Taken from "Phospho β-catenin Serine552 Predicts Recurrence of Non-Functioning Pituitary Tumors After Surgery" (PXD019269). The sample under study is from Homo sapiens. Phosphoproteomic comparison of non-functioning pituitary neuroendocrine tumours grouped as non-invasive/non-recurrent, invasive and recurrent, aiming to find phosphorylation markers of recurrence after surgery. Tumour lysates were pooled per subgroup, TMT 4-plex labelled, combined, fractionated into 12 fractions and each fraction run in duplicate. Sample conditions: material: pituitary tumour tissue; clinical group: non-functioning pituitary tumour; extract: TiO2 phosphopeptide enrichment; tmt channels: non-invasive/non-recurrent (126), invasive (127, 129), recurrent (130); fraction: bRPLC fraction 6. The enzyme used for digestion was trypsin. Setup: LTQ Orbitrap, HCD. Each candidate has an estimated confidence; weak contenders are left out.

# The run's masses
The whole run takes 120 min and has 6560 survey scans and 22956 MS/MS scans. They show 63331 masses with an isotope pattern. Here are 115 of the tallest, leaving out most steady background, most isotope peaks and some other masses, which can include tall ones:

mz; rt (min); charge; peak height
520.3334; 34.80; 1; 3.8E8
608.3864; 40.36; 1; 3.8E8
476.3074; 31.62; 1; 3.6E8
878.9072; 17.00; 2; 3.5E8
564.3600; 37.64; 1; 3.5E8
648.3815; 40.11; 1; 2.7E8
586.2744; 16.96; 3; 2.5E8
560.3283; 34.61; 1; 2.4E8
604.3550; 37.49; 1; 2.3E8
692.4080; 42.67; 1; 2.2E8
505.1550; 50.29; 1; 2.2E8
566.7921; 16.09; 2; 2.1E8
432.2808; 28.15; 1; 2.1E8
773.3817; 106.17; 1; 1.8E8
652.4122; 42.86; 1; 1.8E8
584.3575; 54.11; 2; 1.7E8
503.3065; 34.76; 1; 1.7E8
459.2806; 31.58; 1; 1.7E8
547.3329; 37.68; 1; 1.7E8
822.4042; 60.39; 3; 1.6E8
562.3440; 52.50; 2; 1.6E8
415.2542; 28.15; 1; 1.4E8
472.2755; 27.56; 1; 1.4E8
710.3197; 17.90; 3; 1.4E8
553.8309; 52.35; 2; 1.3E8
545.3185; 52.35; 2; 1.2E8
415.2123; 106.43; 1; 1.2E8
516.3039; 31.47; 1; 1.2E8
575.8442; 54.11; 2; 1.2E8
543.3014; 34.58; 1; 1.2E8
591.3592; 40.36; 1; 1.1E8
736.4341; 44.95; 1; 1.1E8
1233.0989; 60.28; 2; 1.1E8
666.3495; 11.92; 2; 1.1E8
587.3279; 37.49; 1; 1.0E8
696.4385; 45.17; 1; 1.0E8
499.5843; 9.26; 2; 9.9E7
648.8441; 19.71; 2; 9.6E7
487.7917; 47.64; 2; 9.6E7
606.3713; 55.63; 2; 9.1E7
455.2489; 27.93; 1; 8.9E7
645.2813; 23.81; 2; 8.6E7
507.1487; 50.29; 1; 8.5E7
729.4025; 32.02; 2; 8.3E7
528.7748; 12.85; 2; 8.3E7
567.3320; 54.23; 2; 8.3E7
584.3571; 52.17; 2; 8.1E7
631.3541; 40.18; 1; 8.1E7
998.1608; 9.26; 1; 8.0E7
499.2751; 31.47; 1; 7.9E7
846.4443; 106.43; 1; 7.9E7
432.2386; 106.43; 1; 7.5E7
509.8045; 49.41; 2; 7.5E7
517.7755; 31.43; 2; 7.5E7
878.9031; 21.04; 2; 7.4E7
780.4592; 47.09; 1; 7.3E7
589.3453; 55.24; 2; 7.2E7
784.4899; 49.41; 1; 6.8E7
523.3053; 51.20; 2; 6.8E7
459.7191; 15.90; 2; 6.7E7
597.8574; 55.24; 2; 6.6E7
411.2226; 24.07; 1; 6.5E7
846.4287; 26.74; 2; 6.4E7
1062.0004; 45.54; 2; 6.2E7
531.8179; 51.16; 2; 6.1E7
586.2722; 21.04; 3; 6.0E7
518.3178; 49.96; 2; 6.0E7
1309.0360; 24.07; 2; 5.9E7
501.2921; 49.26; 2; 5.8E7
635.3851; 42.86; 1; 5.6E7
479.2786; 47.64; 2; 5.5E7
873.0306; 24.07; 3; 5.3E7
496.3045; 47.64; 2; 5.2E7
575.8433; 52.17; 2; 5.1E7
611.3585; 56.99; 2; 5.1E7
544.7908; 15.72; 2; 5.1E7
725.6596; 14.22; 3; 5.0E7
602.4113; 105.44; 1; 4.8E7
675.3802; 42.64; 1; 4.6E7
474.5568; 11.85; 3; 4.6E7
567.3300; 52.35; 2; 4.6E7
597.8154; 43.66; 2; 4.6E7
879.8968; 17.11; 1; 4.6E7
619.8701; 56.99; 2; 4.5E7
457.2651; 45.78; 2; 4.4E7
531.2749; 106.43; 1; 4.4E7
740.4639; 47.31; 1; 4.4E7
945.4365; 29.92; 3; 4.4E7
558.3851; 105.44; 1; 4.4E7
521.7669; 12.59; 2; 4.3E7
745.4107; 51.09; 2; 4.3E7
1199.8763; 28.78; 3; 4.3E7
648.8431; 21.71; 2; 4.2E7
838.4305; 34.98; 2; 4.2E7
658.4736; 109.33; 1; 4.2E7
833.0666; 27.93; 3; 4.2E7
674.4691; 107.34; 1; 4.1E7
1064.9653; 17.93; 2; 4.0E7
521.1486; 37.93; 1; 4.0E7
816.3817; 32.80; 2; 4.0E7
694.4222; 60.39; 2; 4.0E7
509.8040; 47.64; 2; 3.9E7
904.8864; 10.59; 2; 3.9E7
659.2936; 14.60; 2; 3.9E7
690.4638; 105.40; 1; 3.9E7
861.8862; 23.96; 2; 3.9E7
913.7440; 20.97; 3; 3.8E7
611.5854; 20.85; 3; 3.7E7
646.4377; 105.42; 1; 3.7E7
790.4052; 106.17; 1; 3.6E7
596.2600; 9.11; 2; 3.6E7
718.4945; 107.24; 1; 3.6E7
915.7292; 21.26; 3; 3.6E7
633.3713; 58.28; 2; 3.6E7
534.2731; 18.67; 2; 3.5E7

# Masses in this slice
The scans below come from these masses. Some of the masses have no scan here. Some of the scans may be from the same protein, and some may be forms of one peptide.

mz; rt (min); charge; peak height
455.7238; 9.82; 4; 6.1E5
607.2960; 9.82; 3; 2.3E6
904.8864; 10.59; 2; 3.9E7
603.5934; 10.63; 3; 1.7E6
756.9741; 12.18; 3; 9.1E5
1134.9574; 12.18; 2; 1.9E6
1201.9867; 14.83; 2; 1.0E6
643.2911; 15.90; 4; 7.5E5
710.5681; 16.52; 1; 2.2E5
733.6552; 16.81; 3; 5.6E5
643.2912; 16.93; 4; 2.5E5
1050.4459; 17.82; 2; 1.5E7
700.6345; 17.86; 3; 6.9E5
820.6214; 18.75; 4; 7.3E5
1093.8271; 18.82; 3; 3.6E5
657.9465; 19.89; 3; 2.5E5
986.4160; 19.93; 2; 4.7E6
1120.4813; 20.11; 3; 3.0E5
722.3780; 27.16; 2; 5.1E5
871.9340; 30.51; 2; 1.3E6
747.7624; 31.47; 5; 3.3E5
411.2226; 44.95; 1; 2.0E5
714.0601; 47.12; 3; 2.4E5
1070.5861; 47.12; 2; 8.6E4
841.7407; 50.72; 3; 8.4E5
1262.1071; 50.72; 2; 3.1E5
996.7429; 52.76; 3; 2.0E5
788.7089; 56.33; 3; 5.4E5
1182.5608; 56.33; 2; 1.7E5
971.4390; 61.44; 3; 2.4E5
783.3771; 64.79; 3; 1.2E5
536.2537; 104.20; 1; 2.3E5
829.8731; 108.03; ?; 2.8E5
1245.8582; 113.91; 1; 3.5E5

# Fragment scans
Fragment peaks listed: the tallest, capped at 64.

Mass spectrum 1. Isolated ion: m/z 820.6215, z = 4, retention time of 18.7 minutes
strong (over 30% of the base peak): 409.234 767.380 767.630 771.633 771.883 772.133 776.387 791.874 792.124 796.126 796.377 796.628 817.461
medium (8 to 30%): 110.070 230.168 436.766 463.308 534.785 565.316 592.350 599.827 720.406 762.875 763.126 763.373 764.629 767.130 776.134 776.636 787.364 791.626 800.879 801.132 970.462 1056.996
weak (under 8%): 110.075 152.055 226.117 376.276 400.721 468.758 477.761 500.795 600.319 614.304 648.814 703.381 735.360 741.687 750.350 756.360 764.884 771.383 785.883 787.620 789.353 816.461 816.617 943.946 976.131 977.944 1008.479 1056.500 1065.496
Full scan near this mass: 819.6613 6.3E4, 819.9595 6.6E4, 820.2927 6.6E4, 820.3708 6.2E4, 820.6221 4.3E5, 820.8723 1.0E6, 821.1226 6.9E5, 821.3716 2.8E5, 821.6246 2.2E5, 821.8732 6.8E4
Ions assigned:
y1 +K(tmt)	376.276
y2 +S	463.308
y3 +E	592.350
y4 +Q	720.406
y5 +P	817.461
y5++	409.234
y6++ +H	477.761
y7++ +N	534.785
y11++	735.360
y12++ +T	785.883
b6++	614.304
y4-NH3	703.381
y5-NH3++	400.721
y6-H2O++	468.758
y16-H3PO4++	977.944
b4-H3PO4++	436.766
b5-H3PO4++	500.795
b6-H3PO4++	565.316
b7-H3PO4++	648.814
prec-H3PO4++++	796.126
H immonium	110.070
tag ion	230.168
prec-H3PO4++++ M+1	796.377
prec-H3PO4++++ M+2	796.628
Call: (tmt)-EK(tmt)SS(ph)QES(ph)GEETGSQENHPQESK(tmt)
Conf.: 50%
Close rivals: (tmt)-EK(tmt)S(ph)SQES(ph)GEETGSQENHPQESK(tmt) - 45%

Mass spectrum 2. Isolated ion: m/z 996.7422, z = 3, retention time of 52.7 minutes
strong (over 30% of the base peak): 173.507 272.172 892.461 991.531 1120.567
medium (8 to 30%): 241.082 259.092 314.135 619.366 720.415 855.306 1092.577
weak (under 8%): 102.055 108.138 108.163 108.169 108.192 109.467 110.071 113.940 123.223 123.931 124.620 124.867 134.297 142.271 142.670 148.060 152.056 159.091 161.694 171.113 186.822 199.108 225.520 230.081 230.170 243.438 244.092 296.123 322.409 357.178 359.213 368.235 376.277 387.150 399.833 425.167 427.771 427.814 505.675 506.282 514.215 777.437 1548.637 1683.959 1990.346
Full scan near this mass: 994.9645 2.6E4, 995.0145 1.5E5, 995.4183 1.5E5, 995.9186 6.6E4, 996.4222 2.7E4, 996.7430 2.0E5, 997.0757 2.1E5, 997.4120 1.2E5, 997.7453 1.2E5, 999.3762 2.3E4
Ions assigned:
y1 +E	148.060
b1 +(tmt)-E	359.213
b2 +F	506.282
b3 +I	619.366
b4 +T	720.415
b5 +G	777.437
b6 +D	892.461
b7 +V	991.531
b8 +E	1120.567
y2-H2O	259.092
y7-H3PO4	855.306
a8	1092.577
int PT-CO	171.113
int PT	199.108
int EN	244.092
int PTD-H2O	296.123
int PTD	314.135
int PTDAE	514.215
E immonium	102.055
H immonium	110.071
W immonium	159.091
tag ion	230.170
Call: (tmt)-EFITGDVEPTDAESEWHS(ph)ENEEE
Conf.: 80%
Close rivals: (tmt)-EFITGDVEPTDAES(ph)EWHSENEEE - 10%

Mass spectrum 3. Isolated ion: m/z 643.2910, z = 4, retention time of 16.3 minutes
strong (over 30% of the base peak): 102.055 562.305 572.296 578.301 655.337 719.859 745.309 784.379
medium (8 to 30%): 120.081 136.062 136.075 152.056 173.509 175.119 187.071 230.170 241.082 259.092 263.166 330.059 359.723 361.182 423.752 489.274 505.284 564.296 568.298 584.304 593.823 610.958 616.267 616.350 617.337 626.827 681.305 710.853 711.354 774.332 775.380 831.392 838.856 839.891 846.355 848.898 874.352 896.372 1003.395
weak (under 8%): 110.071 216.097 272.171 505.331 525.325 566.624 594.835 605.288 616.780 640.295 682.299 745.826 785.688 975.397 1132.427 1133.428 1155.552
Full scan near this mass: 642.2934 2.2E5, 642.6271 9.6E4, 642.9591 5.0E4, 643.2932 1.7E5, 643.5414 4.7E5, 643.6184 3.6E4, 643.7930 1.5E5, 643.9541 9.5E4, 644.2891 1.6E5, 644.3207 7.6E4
Ions assigned:
y1 +R	175.119
y3 +GE	361.182
y4++ +K(tmt)	359.723
y5++ +Q	423.752
y6++ +Y	505.284
y7++ +N	562.305
y8++ +E	626.827
y9++ +G	655.337
y10++ +E	719.859
y11++ +E	784.379
y12++ +E	848.898
y17+++	785.688
b2 +SQ	216.097
b5 +RED	616.267
b6 +E	745.309
b7 +E	874.352
b8 +E	1003.395
b9 +E	1132.427
y10-H2O++	710.853
y11-H2O++	775.380
y12-H2O++	839.891
a7	846.355
a8	975.397
int EG	187.071
int EE-H2O	241.082
int EE	259.092
E immonium	102.055
Y immonium	136.075
tag ion	230.170
y10-H2O++ M+1	711.354
b9 M+1	1133.428
Call: SQREDEEEEEGENYQK(tmt)GER
Conf.: 99%

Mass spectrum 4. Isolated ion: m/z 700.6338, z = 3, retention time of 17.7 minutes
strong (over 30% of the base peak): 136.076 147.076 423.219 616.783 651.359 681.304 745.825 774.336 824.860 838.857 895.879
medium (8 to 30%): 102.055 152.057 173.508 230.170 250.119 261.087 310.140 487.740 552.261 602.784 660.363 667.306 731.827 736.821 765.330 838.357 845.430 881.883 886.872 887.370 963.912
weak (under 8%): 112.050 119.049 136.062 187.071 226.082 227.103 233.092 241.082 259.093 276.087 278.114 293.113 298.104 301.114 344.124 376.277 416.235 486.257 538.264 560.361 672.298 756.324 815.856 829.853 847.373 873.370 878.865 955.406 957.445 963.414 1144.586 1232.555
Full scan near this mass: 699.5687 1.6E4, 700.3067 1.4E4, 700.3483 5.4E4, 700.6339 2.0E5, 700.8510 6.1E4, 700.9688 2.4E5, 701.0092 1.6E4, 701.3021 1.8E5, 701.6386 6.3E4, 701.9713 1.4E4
Ions assigned:
y1 +Q	147.076
y2 +Y	310.140
b5	845.430
b5++	423.219
b6++ +E	487.740
b7++ +E	552.261
b8 +E	1232.555
b8++	616.783
b9++ +E	681.304
b10++ +E	745.825
b11++ +G	774.336
b12++ +E	838.857
b13++ +N	895.879
y2-NH3	293.113
b6-NH3	957.445
b9-H2O++	672.298
b10-H2O++	736.821
b11-H2O++	765.330
b12-H2O++	829.853
b13-H2O++	886.872
b13-NH3++	887.370
int EG	187.071
int EE-H2O	241.082
int NY-CO	250.119
int EE	259.093
int NY	278.114
int GEN	301.114
E immonium	102.055
Y immonium	136.076
tag ion	230.170
Call: (tmt)-SQREDEEEEEGENYQ
Conf.: 99%

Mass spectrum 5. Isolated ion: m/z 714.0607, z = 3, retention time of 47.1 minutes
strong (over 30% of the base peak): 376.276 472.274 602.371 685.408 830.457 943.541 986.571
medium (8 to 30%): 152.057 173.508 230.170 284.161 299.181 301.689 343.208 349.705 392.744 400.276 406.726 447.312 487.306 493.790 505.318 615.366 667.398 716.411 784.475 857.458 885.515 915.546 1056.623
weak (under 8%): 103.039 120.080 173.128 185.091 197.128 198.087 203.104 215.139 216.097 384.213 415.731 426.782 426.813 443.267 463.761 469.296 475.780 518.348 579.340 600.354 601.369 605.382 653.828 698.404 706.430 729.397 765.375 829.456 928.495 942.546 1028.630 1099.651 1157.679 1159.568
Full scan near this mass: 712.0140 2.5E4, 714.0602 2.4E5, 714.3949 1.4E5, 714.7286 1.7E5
Ions assigned:
y1 +K(tmt)	376.276
y2 +E	505.318
y3 +P	602.371
y3++	301.689
b2 +(tmt)-GI	400.276
b3 +S	487.306
b4 +Q	615.366
b5 +T	716.411
b6 +N	830.457
b7 +L	943.541
b8 +I	1056.623
b9 +T	1157.679
y4-H3PO4	685.408
y4-H2O	765.375
y4-H3PO4++	343.208
y5-H3PO4	784.475
y5-H3PO4++	392.744
y6-H3PO4	885.515
y6-H3PO4++	443.267
y7-H3PO4	986.571
y7-H3PO4++	493.790
y8-H3PO4	1099.651
b3-H2O	469.296
b5-H2O	698.404
a7	915.546
a8	1028.630
int TT-H2O	185.091
int IT-H2O	197.128
int SQ-H2O	198.087
int TT	203.104
int IT	215.139
int SQ	216.097
tag ion	230.170
Call: (tmt)-GISQTNLITTVT(ph)PEK(tmt)
Conf.: 99%

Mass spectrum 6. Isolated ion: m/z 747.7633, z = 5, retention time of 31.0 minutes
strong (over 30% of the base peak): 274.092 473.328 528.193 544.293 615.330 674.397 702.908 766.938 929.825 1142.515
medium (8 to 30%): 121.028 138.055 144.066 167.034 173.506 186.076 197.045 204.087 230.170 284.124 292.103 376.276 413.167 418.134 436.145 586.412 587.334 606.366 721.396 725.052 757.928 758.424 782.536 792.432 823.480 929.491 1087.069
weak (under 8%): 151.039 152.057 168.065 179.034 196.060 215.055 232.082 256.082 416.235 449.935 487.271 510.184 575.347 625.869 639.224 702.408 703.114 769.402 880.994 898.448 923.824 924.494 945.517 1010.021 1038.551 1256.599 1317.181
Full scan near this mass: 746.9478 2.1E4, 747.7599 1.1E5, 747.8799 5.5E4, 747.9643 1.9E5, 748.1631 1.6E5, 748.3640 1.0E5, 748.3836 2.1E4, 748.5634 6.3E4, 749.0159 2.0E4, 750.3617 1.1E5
Ions assigned:
y1 +K(tmt)	376.276
y3 +TE	606.366
y4 +D	721.396
y5 +A	792.432
y6++ +K(tmt)	575.347
y7++ +T	625.869
y8++ +P	674.397
y8+++	449.935
y9++ +G	702.908
y10++ +Q	766.938
y11++ +I	823.480
y12++ +D	880.994
y13++ +E	945.517
y15++ +GE	1038.551
y16++ +P	1087.069
y16+++	725.052
b2 +(tmt)-GE	416.235
b3 +A	487.271
b4 +G	544.293
b5 +A	615.330
b7 +PG	769.402
b8 +E	898.448
b10 +ED	1142.515
y10-H2O++	757.928
y10-NH3++	758.424
a5	587.334
oxonium HexNAc fragment	138.055
oxonium HexNAc fragment	144.066
oxonium HexNAc-2H2O	168.065
oxonium HexNAc-H2O	186.076
oxonium HexNAc	204.087
oxonium NeuAc-H2O	274.092
oxonium NeuAc	292.103
Y0+++	929.825
int PGE	284.124
int PGEE	413.167
int PGEED	528.193
tag ion	230.170
Call: (tmt)-GEAGAPGEEDIQGPTK(tmt)ADTEK(tmt) and O-linked sugar of composition HexNAc1Hex1NeuAc2 (+947.323 Da), position not fixed by the fragments
Conf.: 90%

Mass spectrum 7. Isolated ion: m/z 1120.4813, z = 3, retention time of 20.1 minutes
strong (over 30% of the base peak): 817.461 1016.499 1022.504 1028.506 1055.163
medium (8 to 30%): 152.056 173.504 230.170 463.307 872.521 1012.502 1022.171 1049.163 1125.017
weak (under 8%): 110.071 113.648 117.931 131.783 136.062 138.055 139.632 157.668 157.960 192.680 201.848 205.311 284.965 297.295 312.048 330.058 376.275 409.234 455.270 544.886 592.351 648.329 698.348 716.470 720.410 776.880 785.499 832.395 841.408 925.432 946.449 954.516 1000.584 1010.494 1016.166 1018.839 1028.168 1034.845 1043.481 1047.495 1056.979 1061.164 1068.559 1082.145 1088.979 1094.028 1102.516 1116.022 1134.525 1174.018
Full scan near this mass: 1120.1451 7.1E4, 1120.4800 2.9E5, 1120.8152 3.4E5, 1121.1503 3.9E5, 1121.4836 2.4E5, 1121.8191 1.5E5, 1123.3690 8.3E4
Ions assigned:
y1 +K(tmt)	376.275
y2 +S	463.307
y3 +E	592.351
y4 +Q	720.410
y5 +P	817.461
y5++	409.234
y6 +H	954.516
y7 +N	1068.559
b2 +(tmt)-EK(tmt)	716.470
y12-H3PO4++	776.880
y13-H3PO4++	841.408
b3-H3PO4	785.499
b4-H3PO4	872.521
b5-H3PO4	1000.584
H immonium	110.071
tag ion	230.170
Call: (tmt)-EK(tmt)S(ph)SQES(ph)GEETGS(ph)QENHPQESK(tmt)
Conf.: 35%
Close rivals: (tmt)-EK(tmt)SS(ph)QES(ph)GEETGS(ph)QENHPQESK(tmt) - 25%; (tmt)-EK(tmt)S(ph)SQES(ph)GEET(ph)GSQENHPQESK(tmt) - 20%; (tmt)-EK(tmt)SS(ph)QES(ph)GEET(ph)GSQENHPQESK(tmt) - 15%

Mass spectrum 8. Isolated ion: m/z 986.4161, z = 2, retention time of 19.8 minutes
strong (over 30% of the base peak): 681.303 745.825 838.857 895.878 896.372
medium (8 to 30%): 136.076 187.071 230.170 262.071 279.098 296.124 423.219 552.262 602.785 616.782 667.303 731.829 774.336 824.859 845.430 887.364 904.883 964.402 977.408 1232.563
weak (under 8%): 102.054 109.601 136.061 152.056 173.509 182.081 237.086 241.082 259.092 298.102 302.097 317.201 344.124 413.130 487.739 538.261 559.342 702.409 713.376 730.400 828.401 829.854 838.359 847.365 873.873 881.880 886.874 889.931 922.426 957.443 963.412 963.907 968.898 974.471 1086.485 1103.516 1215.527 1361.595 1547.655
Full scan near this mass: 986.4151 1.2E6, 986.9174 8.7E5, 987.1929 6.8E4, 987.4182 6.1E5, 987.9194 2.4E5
Compared with scan 4, the neutral mass is about 128.06 Da lighter. The peaks in common include scan 4's b7++, b8, b8++, b9++, b10++, b11++, b12++ and b13++. Moved by the same mass: scan 4's y2 to 182.081 (y1 here).
Ions assigned:
y1 +Y	182.081
y2 +N	296.124
b1 +(tmt)-S	317.201
b4 +QRE	730.400
b5 +D	845.430
b6 +E	974.471
b7 +E	1103.516
b7++	552.262
b8 +E	1232.563
b8++	616.782
b9 +E	1361.595
b9++	681.303
b10++ +E	745.825
b11 +G	1547.655
b11++	774.336
b12++ +E	838.857
b13++ +N	895.878
y2-NH3	279.098
b4-NH3	713.376
b5-NH3	828.401
b6-NH3	957.443
b7-NH3	1086.485
b8-NH3	1215.527
b12-H2O++	829.854
b13-H2O++	886.874
b13-NH3++	887.364
a4	702.409
prec-H2O++	977.408
int EG	187.071
int EE-H2O	241.082
int EE	259.092
E immonium	102.054
Y immonium	136.076
tag ion	230.170
Call: (tmt)-SQREDEEEEEGENY
Conf.: 99%

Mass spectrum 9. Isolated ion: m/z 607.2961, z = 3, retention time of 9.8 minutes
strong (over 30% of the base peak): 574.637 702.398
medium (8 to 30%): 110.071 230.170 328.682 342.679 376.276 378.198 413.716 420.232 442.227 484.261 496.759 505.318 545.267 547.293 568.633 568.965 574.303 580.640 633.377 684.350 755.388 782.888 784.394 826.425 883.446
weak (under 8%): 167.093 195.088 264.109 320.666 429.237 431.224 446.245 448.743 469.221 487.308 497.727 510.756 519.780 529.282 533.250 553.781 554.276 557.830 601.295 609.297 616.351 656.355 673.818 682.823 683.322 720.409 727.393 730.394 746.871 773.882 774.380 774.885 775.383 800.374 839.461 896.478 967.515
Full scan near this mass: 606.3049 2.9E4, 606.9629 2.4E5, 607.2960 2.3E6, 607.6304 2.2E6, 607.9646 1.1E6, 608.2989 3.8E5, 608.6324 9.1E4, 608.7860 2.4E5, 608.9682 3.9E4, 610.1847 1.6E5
Ions assigned:
y1 +K(tmt)	376.276
y2 +E	505.318
y3 +Q	633.377
y4 +S(ph)	800.374
y5++ +H	469.221
y6++ +G	497.727
y7++ +A	533.250
b2 +(tmt)-SE	446.245
b3 +T	547.293
b4 +H	684.350
b4++	342.679
b5 +A	755.388
b5++	378.198
b6 +A	826.425
b6++	413.716
b7 +G	883.446
b7++	442.227
b8++ +H	510.756
y2-H2O	487.308
y3-NH3	616.351
y4-H3PO4	702.398
y5-H3PO4	839.461
y5-H3PO4++	420.232
y6-H3PO4	896.478
y6-H3PO4++	448.743
y7-H3PO4	967.515
y7-H3PO4++	484.261
y8-H3PO4++	519.780
b3-H2O	529.282
b9-H3PO4++	545.267
b10-H3PO4++	609.297
b11-H3PO4++	673.818
a4	656.355
a5	727.393
prec-H3PO4+++	574.637
prec-H2O+++	601.295
int GH-CO	167.093
int GH	195.088
H immonium	110.071
tag ion	230.170
Call: (tmt)-SETHAAGHS(ph)QEK(tmt)
Conf.: 99%

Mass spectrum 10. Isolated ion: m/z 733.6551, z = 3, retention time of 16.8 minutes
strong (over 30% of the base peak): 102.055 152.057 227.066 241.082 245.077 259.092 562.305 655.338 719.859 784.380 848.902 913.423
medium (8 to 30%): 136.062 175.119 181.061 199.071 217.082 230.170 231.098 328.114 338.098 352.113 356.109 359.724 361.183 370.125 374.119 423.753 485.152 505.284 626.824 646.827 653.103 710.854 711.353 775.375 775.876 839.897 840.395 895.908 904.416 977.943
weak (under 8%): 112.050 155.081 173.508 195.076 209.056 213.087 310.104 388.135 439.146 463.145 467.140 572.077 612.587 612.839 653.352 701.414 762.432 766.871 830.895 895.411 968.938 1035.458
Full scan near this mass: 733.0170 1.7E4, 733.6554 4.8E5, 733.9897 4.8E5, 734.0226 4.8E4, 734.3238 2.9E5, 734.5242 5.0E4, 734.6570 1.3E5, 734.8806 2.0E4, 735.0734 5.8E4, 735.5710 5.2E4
Compared with scan 3, this peptide measures about 371.19 Da lighter. Recurring here: that scan's y5++, y6++, y7++, y8++, y9++, y10++, y11++ and y12++. Shifted by that mass: that scan's b5 to 245.077 (b2 here), b6 to 374.119 (b3 here).
Ions assigned:
y1 +R	175.119
y3 +GE	361.183
y4++ +K(tmt)	359.724
y5++ +Q	423.753
y6++ +Y	505.284
y7++ +N	562.305
y8++ +E	626.824
y9++ +G	655.338
y10++ +E	719.859
y11++ +E	784.380
y12++ +E	848.902
y13++ +E	913.423
y14++ +E	977.943
y15++ +D	1035.458
b2 +ED	245.077
b3 +E	374.119
y4-NH3	701.414
y9-NH3++	646.827
y10-H2O++	710.854
y10-NH3++	711.353
y11-H2O++	775.375
y12-H2O++	839.897
y12-NH3++	840.395
y13-H2O++	904.416
y14-H2O++	968.938
b2-H2O	227.066
b3-H2O	356.109
b4-H2O	485.152
a1	102.055
a2	217.082
int EE-CO	231.098
int EE-H2O	241.082
int EE	259.092
int EEE-H2O	370.125
int EEE	388.135
tag ion	230.170
y11-H2O++ M+1	775.876
Call: EDEEEEEGENYQK(tmt)GER
Conf.: 99%

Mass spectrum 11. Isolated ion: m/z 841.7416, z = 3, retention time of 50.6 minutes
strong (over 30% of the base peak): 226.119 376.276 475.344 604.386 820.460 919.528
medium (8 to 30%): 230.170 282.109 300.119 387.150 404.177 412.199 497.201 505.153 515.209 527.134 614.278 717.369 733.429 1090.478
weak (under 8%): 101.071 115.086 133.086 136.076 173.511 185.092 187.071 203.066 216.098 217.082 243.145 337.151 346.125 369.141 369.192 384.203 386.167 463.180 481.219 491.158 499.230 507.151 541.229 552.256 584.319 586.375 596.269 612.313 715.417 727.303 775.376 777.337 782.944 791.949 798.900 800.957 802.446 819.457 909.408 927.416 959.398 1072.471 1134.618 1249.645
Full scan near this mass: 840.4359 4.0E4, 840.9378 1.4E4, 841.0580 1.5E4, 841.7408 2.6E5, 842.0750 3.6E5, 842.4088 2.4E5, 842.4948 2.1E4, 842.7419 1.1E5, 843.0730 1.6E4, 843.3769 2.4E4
Ions assigned:
y1 +K(tmt)	376.276
y2 +V	475.344
y3 +E	604.386
y4 +E	733.429
y5 +S	820.460
y6 +V	919.528
y8 +SQ	1134.618
y9 +D	1249.645
y11++ +PS	717.369
y12++ +Y	798.900
b2 +AD	187.071
b5 +EPQ	541.229
b6 +W	727.303
b8 +SL	927.416
b9 +Y	1090.478
y3-H2O	586.375
y4-H2O	715.417
y5-H2O	802.446
b8-H2O	909.408
b9-H2O	1072.471
int PS	185.092
int SD	203.066
int SQ	216.098
int SE	217.082
int PQ	226.119
int PSD-H2O	282.109
int PSD	300.119
int SEE	346.125
int PSDS	387.150
int PQW	412.199
int YPSD	463.180
int PQWS	499.230
int PSDSQ	515.209
int PQWSL	612.313
int PSDSQV	614.278
int PQWSLY	775.376
Q immonium	101.071
Y immonium	136.076
tag ion	230.170
Call: ADEPQWSLYPSDSQVSEEVK(tmt)
Conf.: 99%

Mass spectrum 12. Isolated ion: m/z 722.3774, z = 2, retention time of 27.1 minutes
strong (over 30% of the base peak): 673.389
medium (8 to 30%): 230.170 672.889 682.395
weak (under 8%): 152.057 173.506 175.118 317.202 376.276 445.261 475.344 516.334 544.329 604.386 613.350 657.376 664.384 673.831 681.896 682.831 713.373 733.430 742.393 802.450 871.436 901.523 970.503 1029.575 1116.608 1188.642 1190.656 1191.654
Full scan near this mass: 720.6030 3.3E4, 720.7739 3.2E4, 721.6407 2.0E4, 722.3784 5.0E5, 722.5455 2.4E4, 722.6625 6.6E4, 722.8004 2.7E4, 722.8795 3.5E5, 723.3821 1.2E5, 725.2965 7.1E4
Against scan 11, the neutral mass is about 1079.46 Da lighter. Shared peaks include that scan's y1, y2, y3 and y4.
Ions assigned:
y1 +K(tmt)	376.276
y2 +V	475.344
y3 +E	604.386
y4 +E	733.430
b1 +(tmt)-S	317.202
b2 +Q	445.261
b3 +V	544.329
y5-H3PO4	802.450
y6-H3PO4	901.523
y7-H3PO4	1029.575
b4-H3PO4	613.350
b5-H3PO4	742.393
b6-H3PO4	871.436
b7-H3PO4	970.503
a3	516.334
prec-H3PO4++	673.389
prec-H2O++	713.373
tag ion	230.170
Call: (tmt)-SQVS(ph)EEVK(tmt)
Conf.: 99%

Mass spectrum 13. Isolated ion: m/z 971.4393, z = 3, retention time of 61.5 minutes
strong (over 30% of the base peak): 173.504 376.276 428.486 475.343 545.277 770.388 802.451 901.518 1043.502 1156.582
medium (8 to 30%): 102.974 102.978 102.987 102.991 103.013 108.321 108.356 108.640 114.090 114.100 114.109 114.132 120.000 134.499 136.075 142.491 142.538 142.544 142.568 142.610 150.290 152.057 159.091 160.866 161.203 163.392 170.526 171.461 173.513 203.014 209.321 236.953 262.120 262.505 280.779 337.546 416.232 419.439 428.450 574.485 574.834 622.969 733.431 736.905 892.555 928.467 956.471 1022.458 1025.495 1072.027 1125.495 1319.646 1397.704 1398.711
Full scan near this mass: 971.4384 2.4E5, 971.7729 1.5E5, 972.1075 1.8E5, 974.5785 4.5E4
Against scan 11, this peptide measures about 389.09 Da heavier. The peaks in common include scan 11's y1, y2 and y4.
Ions assigned:
y1 +K(tmt)	376.276
y2 +V	475.343
y4 +EE	733.431
b2 +(tmt)-AD	416.232
b3 +E	545.277
b5 +PQ	770.388
b6 +W	956.471
b7 +S	1043.502
b8 +L	1156.582
b9 +Y	1319.646
y5-H3PO4	802.451
y6-H3PO4	901.518
b7-H2O	1025.495
a6	928.467
Y immonium	136.075
W immonium	159.091
Call: (tmt)-ADEPQWSLYPSDS(ph)QVS(ph)EEVK(tmt)
Conf.: 55%
Close rivals: (tmt)-ADEPQWSLYPS(ph)DSQVS(ph)EEVK(tmt) - 45%

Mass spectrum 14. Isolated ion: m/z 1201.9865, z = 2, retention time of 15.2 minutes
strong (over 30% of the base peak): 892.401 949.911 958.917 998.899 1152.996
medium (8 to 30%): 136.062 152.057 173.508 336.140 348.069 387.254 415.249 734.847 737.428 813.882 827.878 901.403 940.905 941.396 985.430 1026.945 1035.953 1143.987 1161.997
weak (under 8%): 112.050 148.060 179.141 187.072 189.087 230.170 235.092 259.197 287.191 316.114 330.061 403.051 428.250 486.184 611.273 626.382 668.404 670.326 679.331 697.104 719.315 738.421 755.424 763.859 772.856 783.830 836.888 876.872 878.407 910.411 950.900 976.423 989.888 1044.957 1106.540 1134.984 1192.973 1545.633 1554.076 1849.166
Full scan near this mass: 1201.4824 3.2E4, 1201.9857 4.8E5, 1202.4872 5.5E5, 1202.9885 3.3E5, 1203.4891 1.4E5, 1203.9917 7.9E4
Ions assigned:
y1 +E	148.060
y2 +S	235.092
y3 +T	336.140
b1 +(tmt)-G	287.191
b2 +Q	415.249
b4 +PR	668.404
b10++	719.315
b11++ +E	783.830
b13++ +GE	876.872
b14++ +E	941.396
b15++ +D	998.899
b5-H3PO4	737.428
b10-H3PO4++	670.326
b11-H3PO4++	734.847
b13-H3PO4++	827.878
b14-H3PO4++	892.401
b15-H3PO4++	949.911
b15-H2O++	989.888
b16-H3PO4++	985.430
b17-H3PO4++	1035.953
a1	259.197
a2	387.254
prec-H3PO4++	1152.996
prec-H2O++	1192.973
int EG	187.072
int TS	189.087
int EEG	316.114
tag ion	230.170
Call: (tmt)-GQPRS(ph)QEESEEGEEDATSE
Conf.: 65%
Close rivals: (tmt)-GQPRSQEES(ph)EEGEEDATSE - 35%

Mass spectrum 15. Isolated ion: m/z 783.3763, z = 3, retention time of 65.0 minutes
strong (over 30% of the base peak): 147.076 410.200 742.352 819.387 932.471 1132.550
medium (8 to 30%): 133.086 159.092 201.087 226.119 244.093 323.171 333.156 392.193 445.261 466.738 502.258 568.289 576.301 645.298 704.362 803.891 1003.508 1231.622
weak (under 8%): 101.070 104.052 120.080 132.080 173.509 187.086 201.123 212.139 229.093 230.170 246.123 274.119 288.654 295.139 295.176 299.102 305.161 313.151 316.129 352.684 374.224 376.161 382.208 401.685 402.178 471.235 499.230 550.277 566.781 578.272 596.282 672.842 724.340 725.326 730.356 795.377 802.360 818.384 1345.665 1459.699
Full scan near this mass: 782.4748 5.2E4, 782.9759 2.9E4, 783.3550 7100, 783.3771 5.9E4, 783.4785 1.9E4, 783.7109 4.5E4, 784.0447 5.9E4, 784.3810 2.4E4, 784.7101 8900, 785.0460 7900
Ions assigned:
y1 +Q	147.076
y2 +W	333.156
y5 +PQS	645.298
y6 +P	742.352
b2 +(tmt)-GS	374.224
b3 +A	445.261
b4 +M	576.301
b5 +Q	704.362
b6 +D	819.387
b7 +L	932.471
b8 +A	1003.508
b9 +E	1132.550
b10 +V	1231.622
b11 +N	1345.665
b12 +N	1459.699
y2-NH3	316.129
y3-H2O	402.178
y6-H2O	724.340
y6-NH3	725.326
b6-NH3	802.360
int AE	201.087
int PQ	226.119
int NN	229.093
int QD	244.093
int SW-CO	246.123
int SW	274.119
int PQS-H2O	295.139
int PQS	313.151
int PPQ	323.171
int NNF	376.161
int PQSW	499.230
int PPQSW	596.282
Q immonium	101.070
M immonium	104.052
F immonium	120.080
W immonium	159.092
tag ion	230.170
Call: (tmt)-GSAMQDLAEVNNFPPQSWQ
Conf.: 99%

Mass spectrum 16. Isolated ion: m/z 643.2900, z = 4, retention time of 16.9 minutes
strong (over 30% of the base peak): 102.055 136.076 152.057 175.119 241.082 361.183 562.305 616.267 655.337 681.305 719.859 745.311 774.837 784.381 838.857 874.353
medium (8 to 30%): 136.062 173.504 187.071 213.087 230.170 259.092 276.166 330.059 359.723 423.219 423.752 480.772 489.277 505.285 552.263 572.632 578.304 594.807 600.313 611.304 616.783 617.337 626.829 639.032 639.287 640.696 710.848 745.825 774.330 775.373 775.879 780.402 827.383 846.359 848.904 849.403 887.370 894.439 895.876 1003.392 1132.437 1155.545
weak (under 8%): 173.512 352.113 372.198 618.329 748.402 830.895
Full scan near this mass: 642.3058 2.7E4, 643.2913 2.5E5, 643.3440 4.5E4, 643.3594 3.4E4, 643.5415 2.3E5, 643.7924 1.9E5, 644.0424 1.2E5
Same precursor as scan 3. Recurring here: scan 3's y5++, y6++, y7++, y8++, y9++, y10++, y11++ and y12++.
Ions assigned:
y1 +R	175.119
y3 +GE	361.183
y4++ +K(tmt)	359.723
y5++ +Q	423.752
y6++ +Y	505.285
y7++ +N	562.305
y8++ +E	626.829
y9++ +G	655.337
y10++ +E	719.859
y11++ +E	784.381
y12++ +E	848.904
b3 +SQR	372.198
b5 +ED	616.267
b6 +E	745.311
b7 +E	874.353
b8 +E	1003.392
b9 +E	1132.437
y10-H2O++	710.848
y11-H2O++	775.373
a7	846.359
prec-NH3++++	639.032
int EG	187.071
int EE-H2O	241.082
int EE	259.092
E immonium	102.055
Y immonium	136.076
tag ion	230.170
prec-NH3++++ M+1	639.287
y11-H2O++ M+1	775.879
y12++ M+1	849.403
Call: SQREDEEEEEGENYQK(tmt)GER
Conf.: 99%

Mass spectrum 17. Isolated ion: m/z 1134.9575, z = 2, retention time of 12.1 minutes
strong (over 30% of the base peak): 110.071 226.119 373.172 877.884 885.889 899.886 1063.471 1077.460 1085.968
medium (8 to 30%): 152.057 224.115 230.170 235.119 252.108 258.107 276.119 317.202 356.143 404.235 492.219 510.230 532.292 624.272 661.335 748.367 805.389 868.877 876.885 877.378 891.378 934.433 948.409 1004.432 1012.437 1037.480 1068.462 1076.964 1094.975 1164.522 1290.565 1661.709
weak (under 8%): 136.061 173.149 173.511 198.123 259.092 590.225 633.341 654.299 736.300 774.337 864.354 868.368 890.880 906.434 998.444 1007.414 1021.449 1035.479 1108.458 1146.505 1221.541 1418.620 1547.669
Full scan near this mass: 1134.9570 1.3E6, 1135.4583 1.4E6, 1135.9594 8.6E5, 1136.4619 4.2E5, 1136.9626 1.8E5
Ions assigned:
y2 +QE	276.119
y3 +P	373.172
y4 +H	510.230
y5 +N	624.272
b1 +(tmt)-S	317.202
b2 +S	404.235
b3 +Q	532.292
b4 +E	661.335
b5 +S	748.367
b6 +G	805.389
b7 +E	934.433
b8 +E	1063.471
b9 +T	1164.522
b10 +G	1221.541
y2-H2O	258.107
y2-NH3	259.092
y3-NH3	356.143
y4-H2O	492.219
y7-NH3	864.354
y9-H3PO4	1007.414
y10-H3PO4	1108.458
b9-H2O	1146.505
b11-H3PO4	1290.565
b12-H3PO4	1418.620
b13-H3PO4	1547.669
b14-H3PO4	1661.709
b15-H3PO4++	899.886
b16-H3PO4++	948.409
b17-H3PO4++	1012.437
a4	633.341
a7	906.434
a8	1035.479
prec-H3PO4++	1085.968
int PQ-CO	198.123
int NH-CO	224.115
int PQ	226.119
int HP	235.119
int NH	252.108
H immonium	110.071
tag ion	230.170
Call: (tmt)-SSQESGEETGS(ph)QENHPQE
Conf.: 99%

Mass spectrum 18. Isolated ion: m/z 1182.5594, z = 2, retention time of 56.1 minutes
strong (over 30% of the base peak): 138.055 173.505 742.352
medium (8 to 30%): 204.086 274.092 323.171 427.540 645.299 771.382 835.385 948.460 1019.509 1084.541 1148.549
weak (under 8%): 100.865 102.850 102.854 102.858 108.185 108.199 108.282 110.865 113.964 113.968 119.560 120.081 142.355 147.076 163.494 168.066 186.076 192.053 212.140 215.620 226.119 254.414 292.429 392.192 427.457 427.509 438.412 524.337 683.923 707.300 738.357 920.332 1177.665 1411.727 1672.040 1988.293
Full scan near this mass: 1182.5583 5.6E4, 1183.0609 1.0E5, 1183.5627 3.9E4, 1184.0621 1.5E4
Against scan 15, the neutral mass is about 16.00 Da heavier. Recurring here: scan 15's y1, y5 and y6. Shifted by that mass: that scan's b6 to 835.385, b7 to 948.460, b8 to 1019.509, b9 to 1148.549.
Ions assigned:
y1 +Q	147.076
y5	645.299
y6 +P	742.352
b6	835.385
b7 +L	948.460
b8 +A	1019.509
b9 +E	1148.549
b6-CH4SO	771.382
b9-CH4SO	1084.541
int PPQ	323.171
F immonium	120.081
Call: (tmt)-GSAM(ox)QDLAEVNNFPPQSWQ
Conf.: 90%

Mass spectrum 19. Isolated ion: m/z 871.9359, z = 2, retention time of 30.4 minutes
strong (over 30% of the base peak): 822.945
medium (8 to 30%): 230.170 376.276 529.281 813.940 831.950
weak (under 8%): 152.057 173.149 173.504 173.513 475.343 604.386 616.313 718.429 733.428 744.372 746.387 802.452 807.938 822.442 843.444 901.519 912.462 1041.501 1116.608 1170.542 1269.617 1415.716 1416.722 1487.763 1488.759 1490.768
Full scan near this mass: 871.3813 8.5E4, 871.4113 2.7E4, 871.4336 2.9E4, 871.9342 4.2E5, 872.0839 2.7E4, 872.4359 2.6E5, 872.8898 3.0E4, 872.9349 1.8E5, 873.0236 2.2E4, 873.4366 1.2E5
Against scan 12, the neutral mass is about 299.12 Da heavier. Shared peaks include that scan's y1, y2, y3 and y4. Moved by the same mass: scan 12's b1 to 616.313 (b4 here), b2 to 744.372 (b5 here), b3 to 843.444 (b6 here).
Ions assigned:
y1 +K(tmt)	376.276
y2 +V	475.343
y3 +E	604.386
y4 +E	733.428
b3 +(tmt)-PSD	529.281
b4 +S	616.313
b5 +Q	744.372
b6 +V	843.444
y5-H3PO4	802.452
y6-H3PO4	901.519
y8-H3PO4	1116.608
b7-H3PO4	912.462
b8-H3PO4	1041.501
b9-H3PO4	1170.542
b10-H3PO4	1269.617
prec-H3PO4++	822.945
tag ion	230.170
Call: (tmt)-PSDSQVS(ph)EEVK(tmt)
Conf.: 99%

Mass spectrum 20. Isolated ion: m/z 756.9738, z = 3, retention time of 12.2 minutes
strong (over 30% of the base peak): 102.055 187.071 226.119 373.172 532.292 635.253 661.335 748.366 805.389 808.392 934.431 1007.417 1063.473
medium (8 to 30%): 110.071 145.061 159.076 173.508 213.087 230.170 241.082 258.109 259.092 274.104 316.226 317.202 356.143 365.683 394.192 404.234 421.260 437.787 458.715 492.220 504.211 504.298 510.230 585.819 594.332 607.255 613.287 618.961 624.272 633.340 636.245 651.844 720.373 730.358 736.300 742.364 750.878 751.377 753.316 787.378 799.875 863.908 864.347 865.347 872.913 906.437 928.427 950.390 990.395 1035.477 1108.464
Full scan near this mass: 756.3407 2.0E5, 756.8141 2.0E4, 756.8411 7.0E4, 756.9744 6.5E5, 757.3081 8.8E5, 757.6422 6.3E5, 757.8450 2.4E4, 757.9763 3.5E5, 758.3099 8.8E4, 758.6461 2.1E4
Same neutral mass as scan 17, in a different charge state and at about the same time. The peaks in common include scan 17's b4, b5, b6, b7, b8, y3, y4 and y5.
Ions assigned:
y3 +PQE	373.172
y4 +H	510.230
y5 +N	624.272
y6 +E	753.316
b1 +(tmt)-S	317.202
b2 +S	404.234
b3 +Q	532.292
b4 +E	661.335
b5 +S	748.366
b6 +G	805.389
b7 +E	934.431
b8 +E	1063.473
y2-H2O	258.109
y2-NH3	259.092
y3-NH3	356.143
y4-H2O	492.220
y7-NH3	864.347
y8-H3PO4	950.390
y9-H3PO4	1007.417
y9-H3PO4++	504.211
y10-H3PO4	1108.464
b5-H2O	730.358
b6-H2O	787.378
a3	504.298
a4	633.340
a5	720.373
a7	906.437
a8	1035.477
int SG	145.061
int TG	159.076
int GE	187.071
int PQ	226.119
int ESG	274.104
E immonium	102.055
H immonium	110.071
tag ion	230.170
y7-NH3 M+1	865.347
Call: (tmt)-SSQESGEETGS(ph)QENHPQE
Conf.: 99%

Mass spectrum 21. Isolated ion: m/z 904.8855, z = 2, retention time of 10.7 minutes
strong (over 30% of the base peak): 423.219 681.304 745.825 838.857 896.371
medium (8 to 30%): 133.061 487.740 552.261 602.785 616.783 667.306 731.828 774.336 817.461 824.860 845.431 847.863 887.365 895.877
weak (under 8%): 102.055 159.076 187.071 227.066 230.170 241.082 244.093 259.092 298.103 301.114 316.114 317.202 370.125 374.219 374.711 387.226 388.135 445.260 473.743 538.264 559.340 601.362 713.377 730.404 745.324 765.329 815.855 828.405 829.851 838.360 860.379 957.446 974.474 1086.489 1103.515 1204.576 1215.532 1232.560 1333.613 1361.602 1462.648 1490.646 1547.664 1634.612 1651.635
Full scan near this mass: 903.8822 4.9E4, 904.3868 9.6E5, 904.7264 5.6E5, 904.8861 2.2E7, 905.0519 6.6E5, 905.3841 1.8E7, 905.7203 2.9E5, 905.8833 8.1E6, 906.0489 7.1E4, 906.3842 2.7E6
Compared with scan 8, this peptide measures about 163.06 Da lighter. The peaks in common include that scan's b8, b8++, b9, b9++, b10++, b11, b11++ and b12++. Shifted by that mass: scan 8's y2 to 133.061 (y1 here).
Ions assigned:
y1 +N	133.061
b1 +(tmt)-S	317.202
b2 +Q	445.260
b3 +R	601.362
b4 +E	730.404
b5 +D	845.431
b6 +E	974.474
b6++	487.740
b7 +E	1103.515
b7++	552.261
b8 +E	1232.560
b8++	616.783
b9 +E	1361.602
b9++	681.304
b10 +E	1490.646
b10++	745.825
b11 +G	1547.664
b11++	774.336
b12++ +E	838.857
y2-H2O	244.093
y3-H2O	301.114
b4-NH3	713.377
b5-NH3	828.405
b6-NH3	957.446
b7-NH3	1086.489
b8-NH3	1215.532
b11-H2O++	765.329
b12-H2O++	829.851
a9	1333.613
a10	1462.648
prec-H2O++	895.877
prec-NH3++	896.371
int EG-CO	159.076
int EG	187.071
int EE-H2O	241.082
int EE	259.092
int EEG-H2O	298.103
int EEG	316.114
int EEE-H2O	370.125
int EEE	388.135
E immonium	102.055
tag ion	230.170
Call: (tmt)-SQREDEEEEEGEN
Conf.: 99%

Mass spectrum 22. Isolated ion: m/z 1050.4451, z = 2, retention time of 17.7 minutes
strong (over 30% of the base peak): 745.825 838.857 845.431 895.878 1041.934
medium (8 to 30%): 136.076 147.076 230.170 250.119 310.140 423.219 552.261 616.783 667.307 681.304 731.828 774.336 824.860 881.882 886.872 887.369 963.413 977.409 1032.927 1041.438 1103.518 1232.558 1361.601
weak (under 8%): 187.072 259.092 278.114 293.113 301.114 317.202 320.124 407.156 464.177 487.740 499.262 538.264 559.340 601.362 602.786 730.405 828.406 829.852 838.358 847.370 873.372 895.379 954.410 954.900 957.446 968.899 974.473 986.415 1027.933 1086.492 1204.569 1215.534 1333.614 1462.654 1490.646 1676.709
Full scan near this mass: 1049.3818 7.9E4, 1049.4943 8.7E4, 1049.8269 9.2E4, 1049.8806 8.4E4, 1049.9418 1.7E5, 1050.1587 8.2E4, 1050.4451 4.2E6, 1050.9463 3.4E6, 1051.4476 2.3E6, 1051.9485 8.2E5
The same neutral mass as scan 4, at another charge and at about the same time. The peaks in common include scan 4's b8++, b9++, b10++, b11++, b12++, b13++, y1 and y2.
Ions assigned:
y1 +Q	147.076
y2 +Y	310.140
b1 +(tmt)-S	317.202
b3 +QR	601.362
b4 +E	730.405
b5 +D	845.431
b6 +E	974.473
b7 +E	1103.518
b7++	552.261
b8 +E	1232.558
b8++	616.783
b9 +E	1361.601
b9++	681.304
b10 +E	1490.646
b10++	745.825
b11++ +G	774.336
b12 +E	1676.709
b12++	838.857
b13++ +N	895.878
b14++ +Y	977.409
y2-NH3	293.113
y3-NH3	407.156
b5-NH3	828.406
b6-NH3	957.446
b7-NH3	1086.492
b8-NH3	1215.534
b12-H2O++	829.852
b13-H2O++	886.872
b13-NH3++	887.369
b14-NH3++	968.899
a8	1204.569
a9	1333.614
a10	1462.654
prec-H2O++	1041.438
prec-NH3++	1041.934
int EG	187.072
int NY-CO	250.119
int EE	259.092
int NY	278.114
int GEN	301.114
int GENY	464.177
Y immonium	136.076
tag ion	230.170
Call: (tmt)-SQREDEEEEEGENYQ
Conf.: 99%

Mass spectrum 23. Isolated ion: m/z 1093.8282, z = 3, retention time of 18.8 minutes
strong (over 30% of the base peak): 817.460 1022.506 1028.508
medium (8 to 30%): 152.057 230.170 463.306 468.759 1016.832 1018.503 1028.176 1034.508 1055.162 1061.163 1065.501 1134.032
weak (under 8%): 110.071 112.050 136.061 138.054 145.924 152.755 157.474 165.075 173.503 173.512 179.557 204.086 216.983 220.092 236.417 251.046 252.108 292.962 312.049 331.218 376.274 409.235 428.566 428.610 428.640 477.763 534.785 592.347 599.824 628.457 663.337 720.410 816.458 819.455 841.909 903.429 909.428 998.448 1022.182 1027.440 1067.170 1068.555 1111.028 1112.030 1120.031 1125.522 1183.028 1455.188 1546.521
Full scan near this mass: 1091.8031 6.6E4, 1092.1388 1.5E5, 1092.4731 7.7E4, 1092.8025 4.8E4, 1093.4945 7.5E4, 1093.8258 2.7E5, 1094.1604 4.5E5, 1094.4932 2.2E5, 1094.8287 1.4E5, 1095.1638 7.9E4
Ions assigned:
y1 +K(tmt)	376.274
y2 +S	463.306
y3 +E	592.347
y4 +Q	720.410
y5 +P	817.460
y5++	409.235
y6++ +H	477.763
y7 +N	1068.555
y7++	534.785
y9++ +QE	663.337
y6-H2O++	468.759
b17-H3PO4++	1183.028
a1	331.218
prec-H3PO4+++	1061.163
H immonium	110.071
tag ion	230.170
Call: (tmt)-EK(tmt)SS(ph)QES(ph)GEETGSQENHPQESK(tmt)
Conf.: 15%
Close rivals: (tmt)-EK(tmt)S(ph)SQES(ph)GEETGSQENHPQESK(tmt) - 15%; (tmt)-EK(tmt)S(ph)S(ph)QESGEETGSQENHPQESK(tmt) - 10%; (tmt)-EK(tmt)SS(ph)QESGEETGS(ph)QENHPQESK(tmt) - 10%

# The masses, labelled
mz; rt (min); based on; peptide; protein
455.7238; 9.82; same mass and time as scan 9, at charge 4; (tmt)-SETHAAGHS(ph)QEK(tmt); CHGB
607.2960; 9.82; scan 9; (tmt)-SETHAAGHS(ph)QEK(tmt); CHGB
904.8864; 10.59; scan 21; (tmt)-SQREDEEEEEGEN; CHGB
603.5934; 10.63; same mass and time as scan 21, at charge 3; (tmt)-SQREDEEEEEGEN; CHGB
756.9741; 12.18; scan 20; (tmt)-SSQESGEETGS(ph)QENHPQE; CHGB
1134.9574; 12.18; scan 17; (tmt)-SSQESGEETGS(ph)QENHPQE; CHGB
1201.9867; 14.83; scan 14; (tmt)-GQPRS(ph)QEESEEGEEDATSE (site uncertain); CHGB
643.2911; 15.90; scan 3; SQREDEEEEEGENYQK(tmt)GER; CHGB
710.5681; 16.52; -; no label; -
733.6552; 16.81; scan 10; EDEEEEEGENYQK(tmt)GER; CHGB
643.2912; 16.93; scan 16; SQREDEEEEEGENYQK(tmt)GER; CHGB
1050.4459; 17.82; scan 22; (tmt)-SQREDEEEEEGENYQ; CHGB
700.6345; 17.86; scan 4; (tmt)-SQREDEEEEEGENYQ; CHGB
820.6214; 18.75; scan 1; (tmt)-EK(tmt)SS(ph)QES(ph)GEETGSQENHPQESK(tmt) (site uncertain); CHGB
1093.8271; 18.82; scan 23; (tmt)-EK(tmt)SS(ph)QES(ph)GEETGSQENHPQESK(tmt) (only a guess); CHGB, if the peptide is right
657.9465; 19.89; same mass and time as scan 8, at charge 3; (tmt)-SQREDEEEEEGENY; CHGB
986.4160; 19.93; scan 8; (tmt)-SQREDEEEEEGENY; CHGB
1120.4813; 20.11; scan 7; (tmt)-EK(tmt)S(ph)SQES(ph)GEETGS(ph)QENHPQESK(tmt) (site uncertain); CHGB
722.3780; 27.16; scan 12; (tmt)-SQVS(ph)EEVK(tmt); CHGB
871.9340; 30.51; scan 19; (tmt)-PSDSQVS(ph)EEVK(tmt); CHGB
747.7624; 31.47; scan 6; (tmt)-GEAGAPGEEDIQGPTK(tmt)ADTEK(tmt) with O-linked sugar of composition HexNAc1Hex1NeuAc2 (+947.323 Da) (unlocalised); CHGB
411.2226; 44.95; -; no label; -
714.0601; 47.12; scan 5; (tmt)-GISQTNLITTVT(ph)PEK(tmt); EPB41L3
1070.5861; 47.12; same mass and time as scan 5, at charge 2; (tmt)-GISQTNLITTVT(ph)PEK(tmt); EPB41L3
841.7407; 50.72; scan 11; ADEPQWSLYPSDSQVSEEVK(tmt); CHGB
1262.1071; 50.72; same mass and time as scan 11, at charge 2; ADEPQWSLYPSDSQVSEEVK(tmt); CHGB
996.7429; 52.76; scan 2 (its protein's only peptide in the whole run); (tmt)-EFITGDVEPTDAESEWHS(ph)ENEEE (site uncertain); NAP1L4 (rests on one peptide)
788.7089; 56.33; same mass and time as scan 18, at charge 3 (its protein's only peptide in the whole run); (tmt)-GSAM(ox)QDLAEVNNFPPQSWQ; AP1G1 (rests on one peptide)
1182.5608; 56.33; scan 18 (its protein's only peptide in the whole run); (tmt)-GSAM(ox)QDLAEVNNFPPQSWQ; AP1G1 (rests on one peptide)
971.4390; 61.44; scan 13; (tmt)-ADEPQWSLYPSDS(ph)QVS(ph)EEVK(tmt) (site uncertain); CHGB
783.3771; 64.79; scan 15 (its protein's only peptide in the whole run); (tmt)-GSAMQDLAEVNNFPPQSWQ; AP1G1 (rests on one peptide)
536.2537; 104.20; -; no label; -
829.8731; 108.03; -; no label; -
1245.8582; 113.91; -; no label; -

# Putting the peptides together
- Scans 1, 3, 4, 6, 7, 8, 9, 10, 11, 12, 13, 14, 16, 17, 19, 20, 21 and 22: 13 peptides of Secretogranin-1 (CHGB, P05060). These scans cover residues 102-122, 134-153, 160-178, 217-228 and 233-273 of its 677 residues. Scan 23 may belong here too.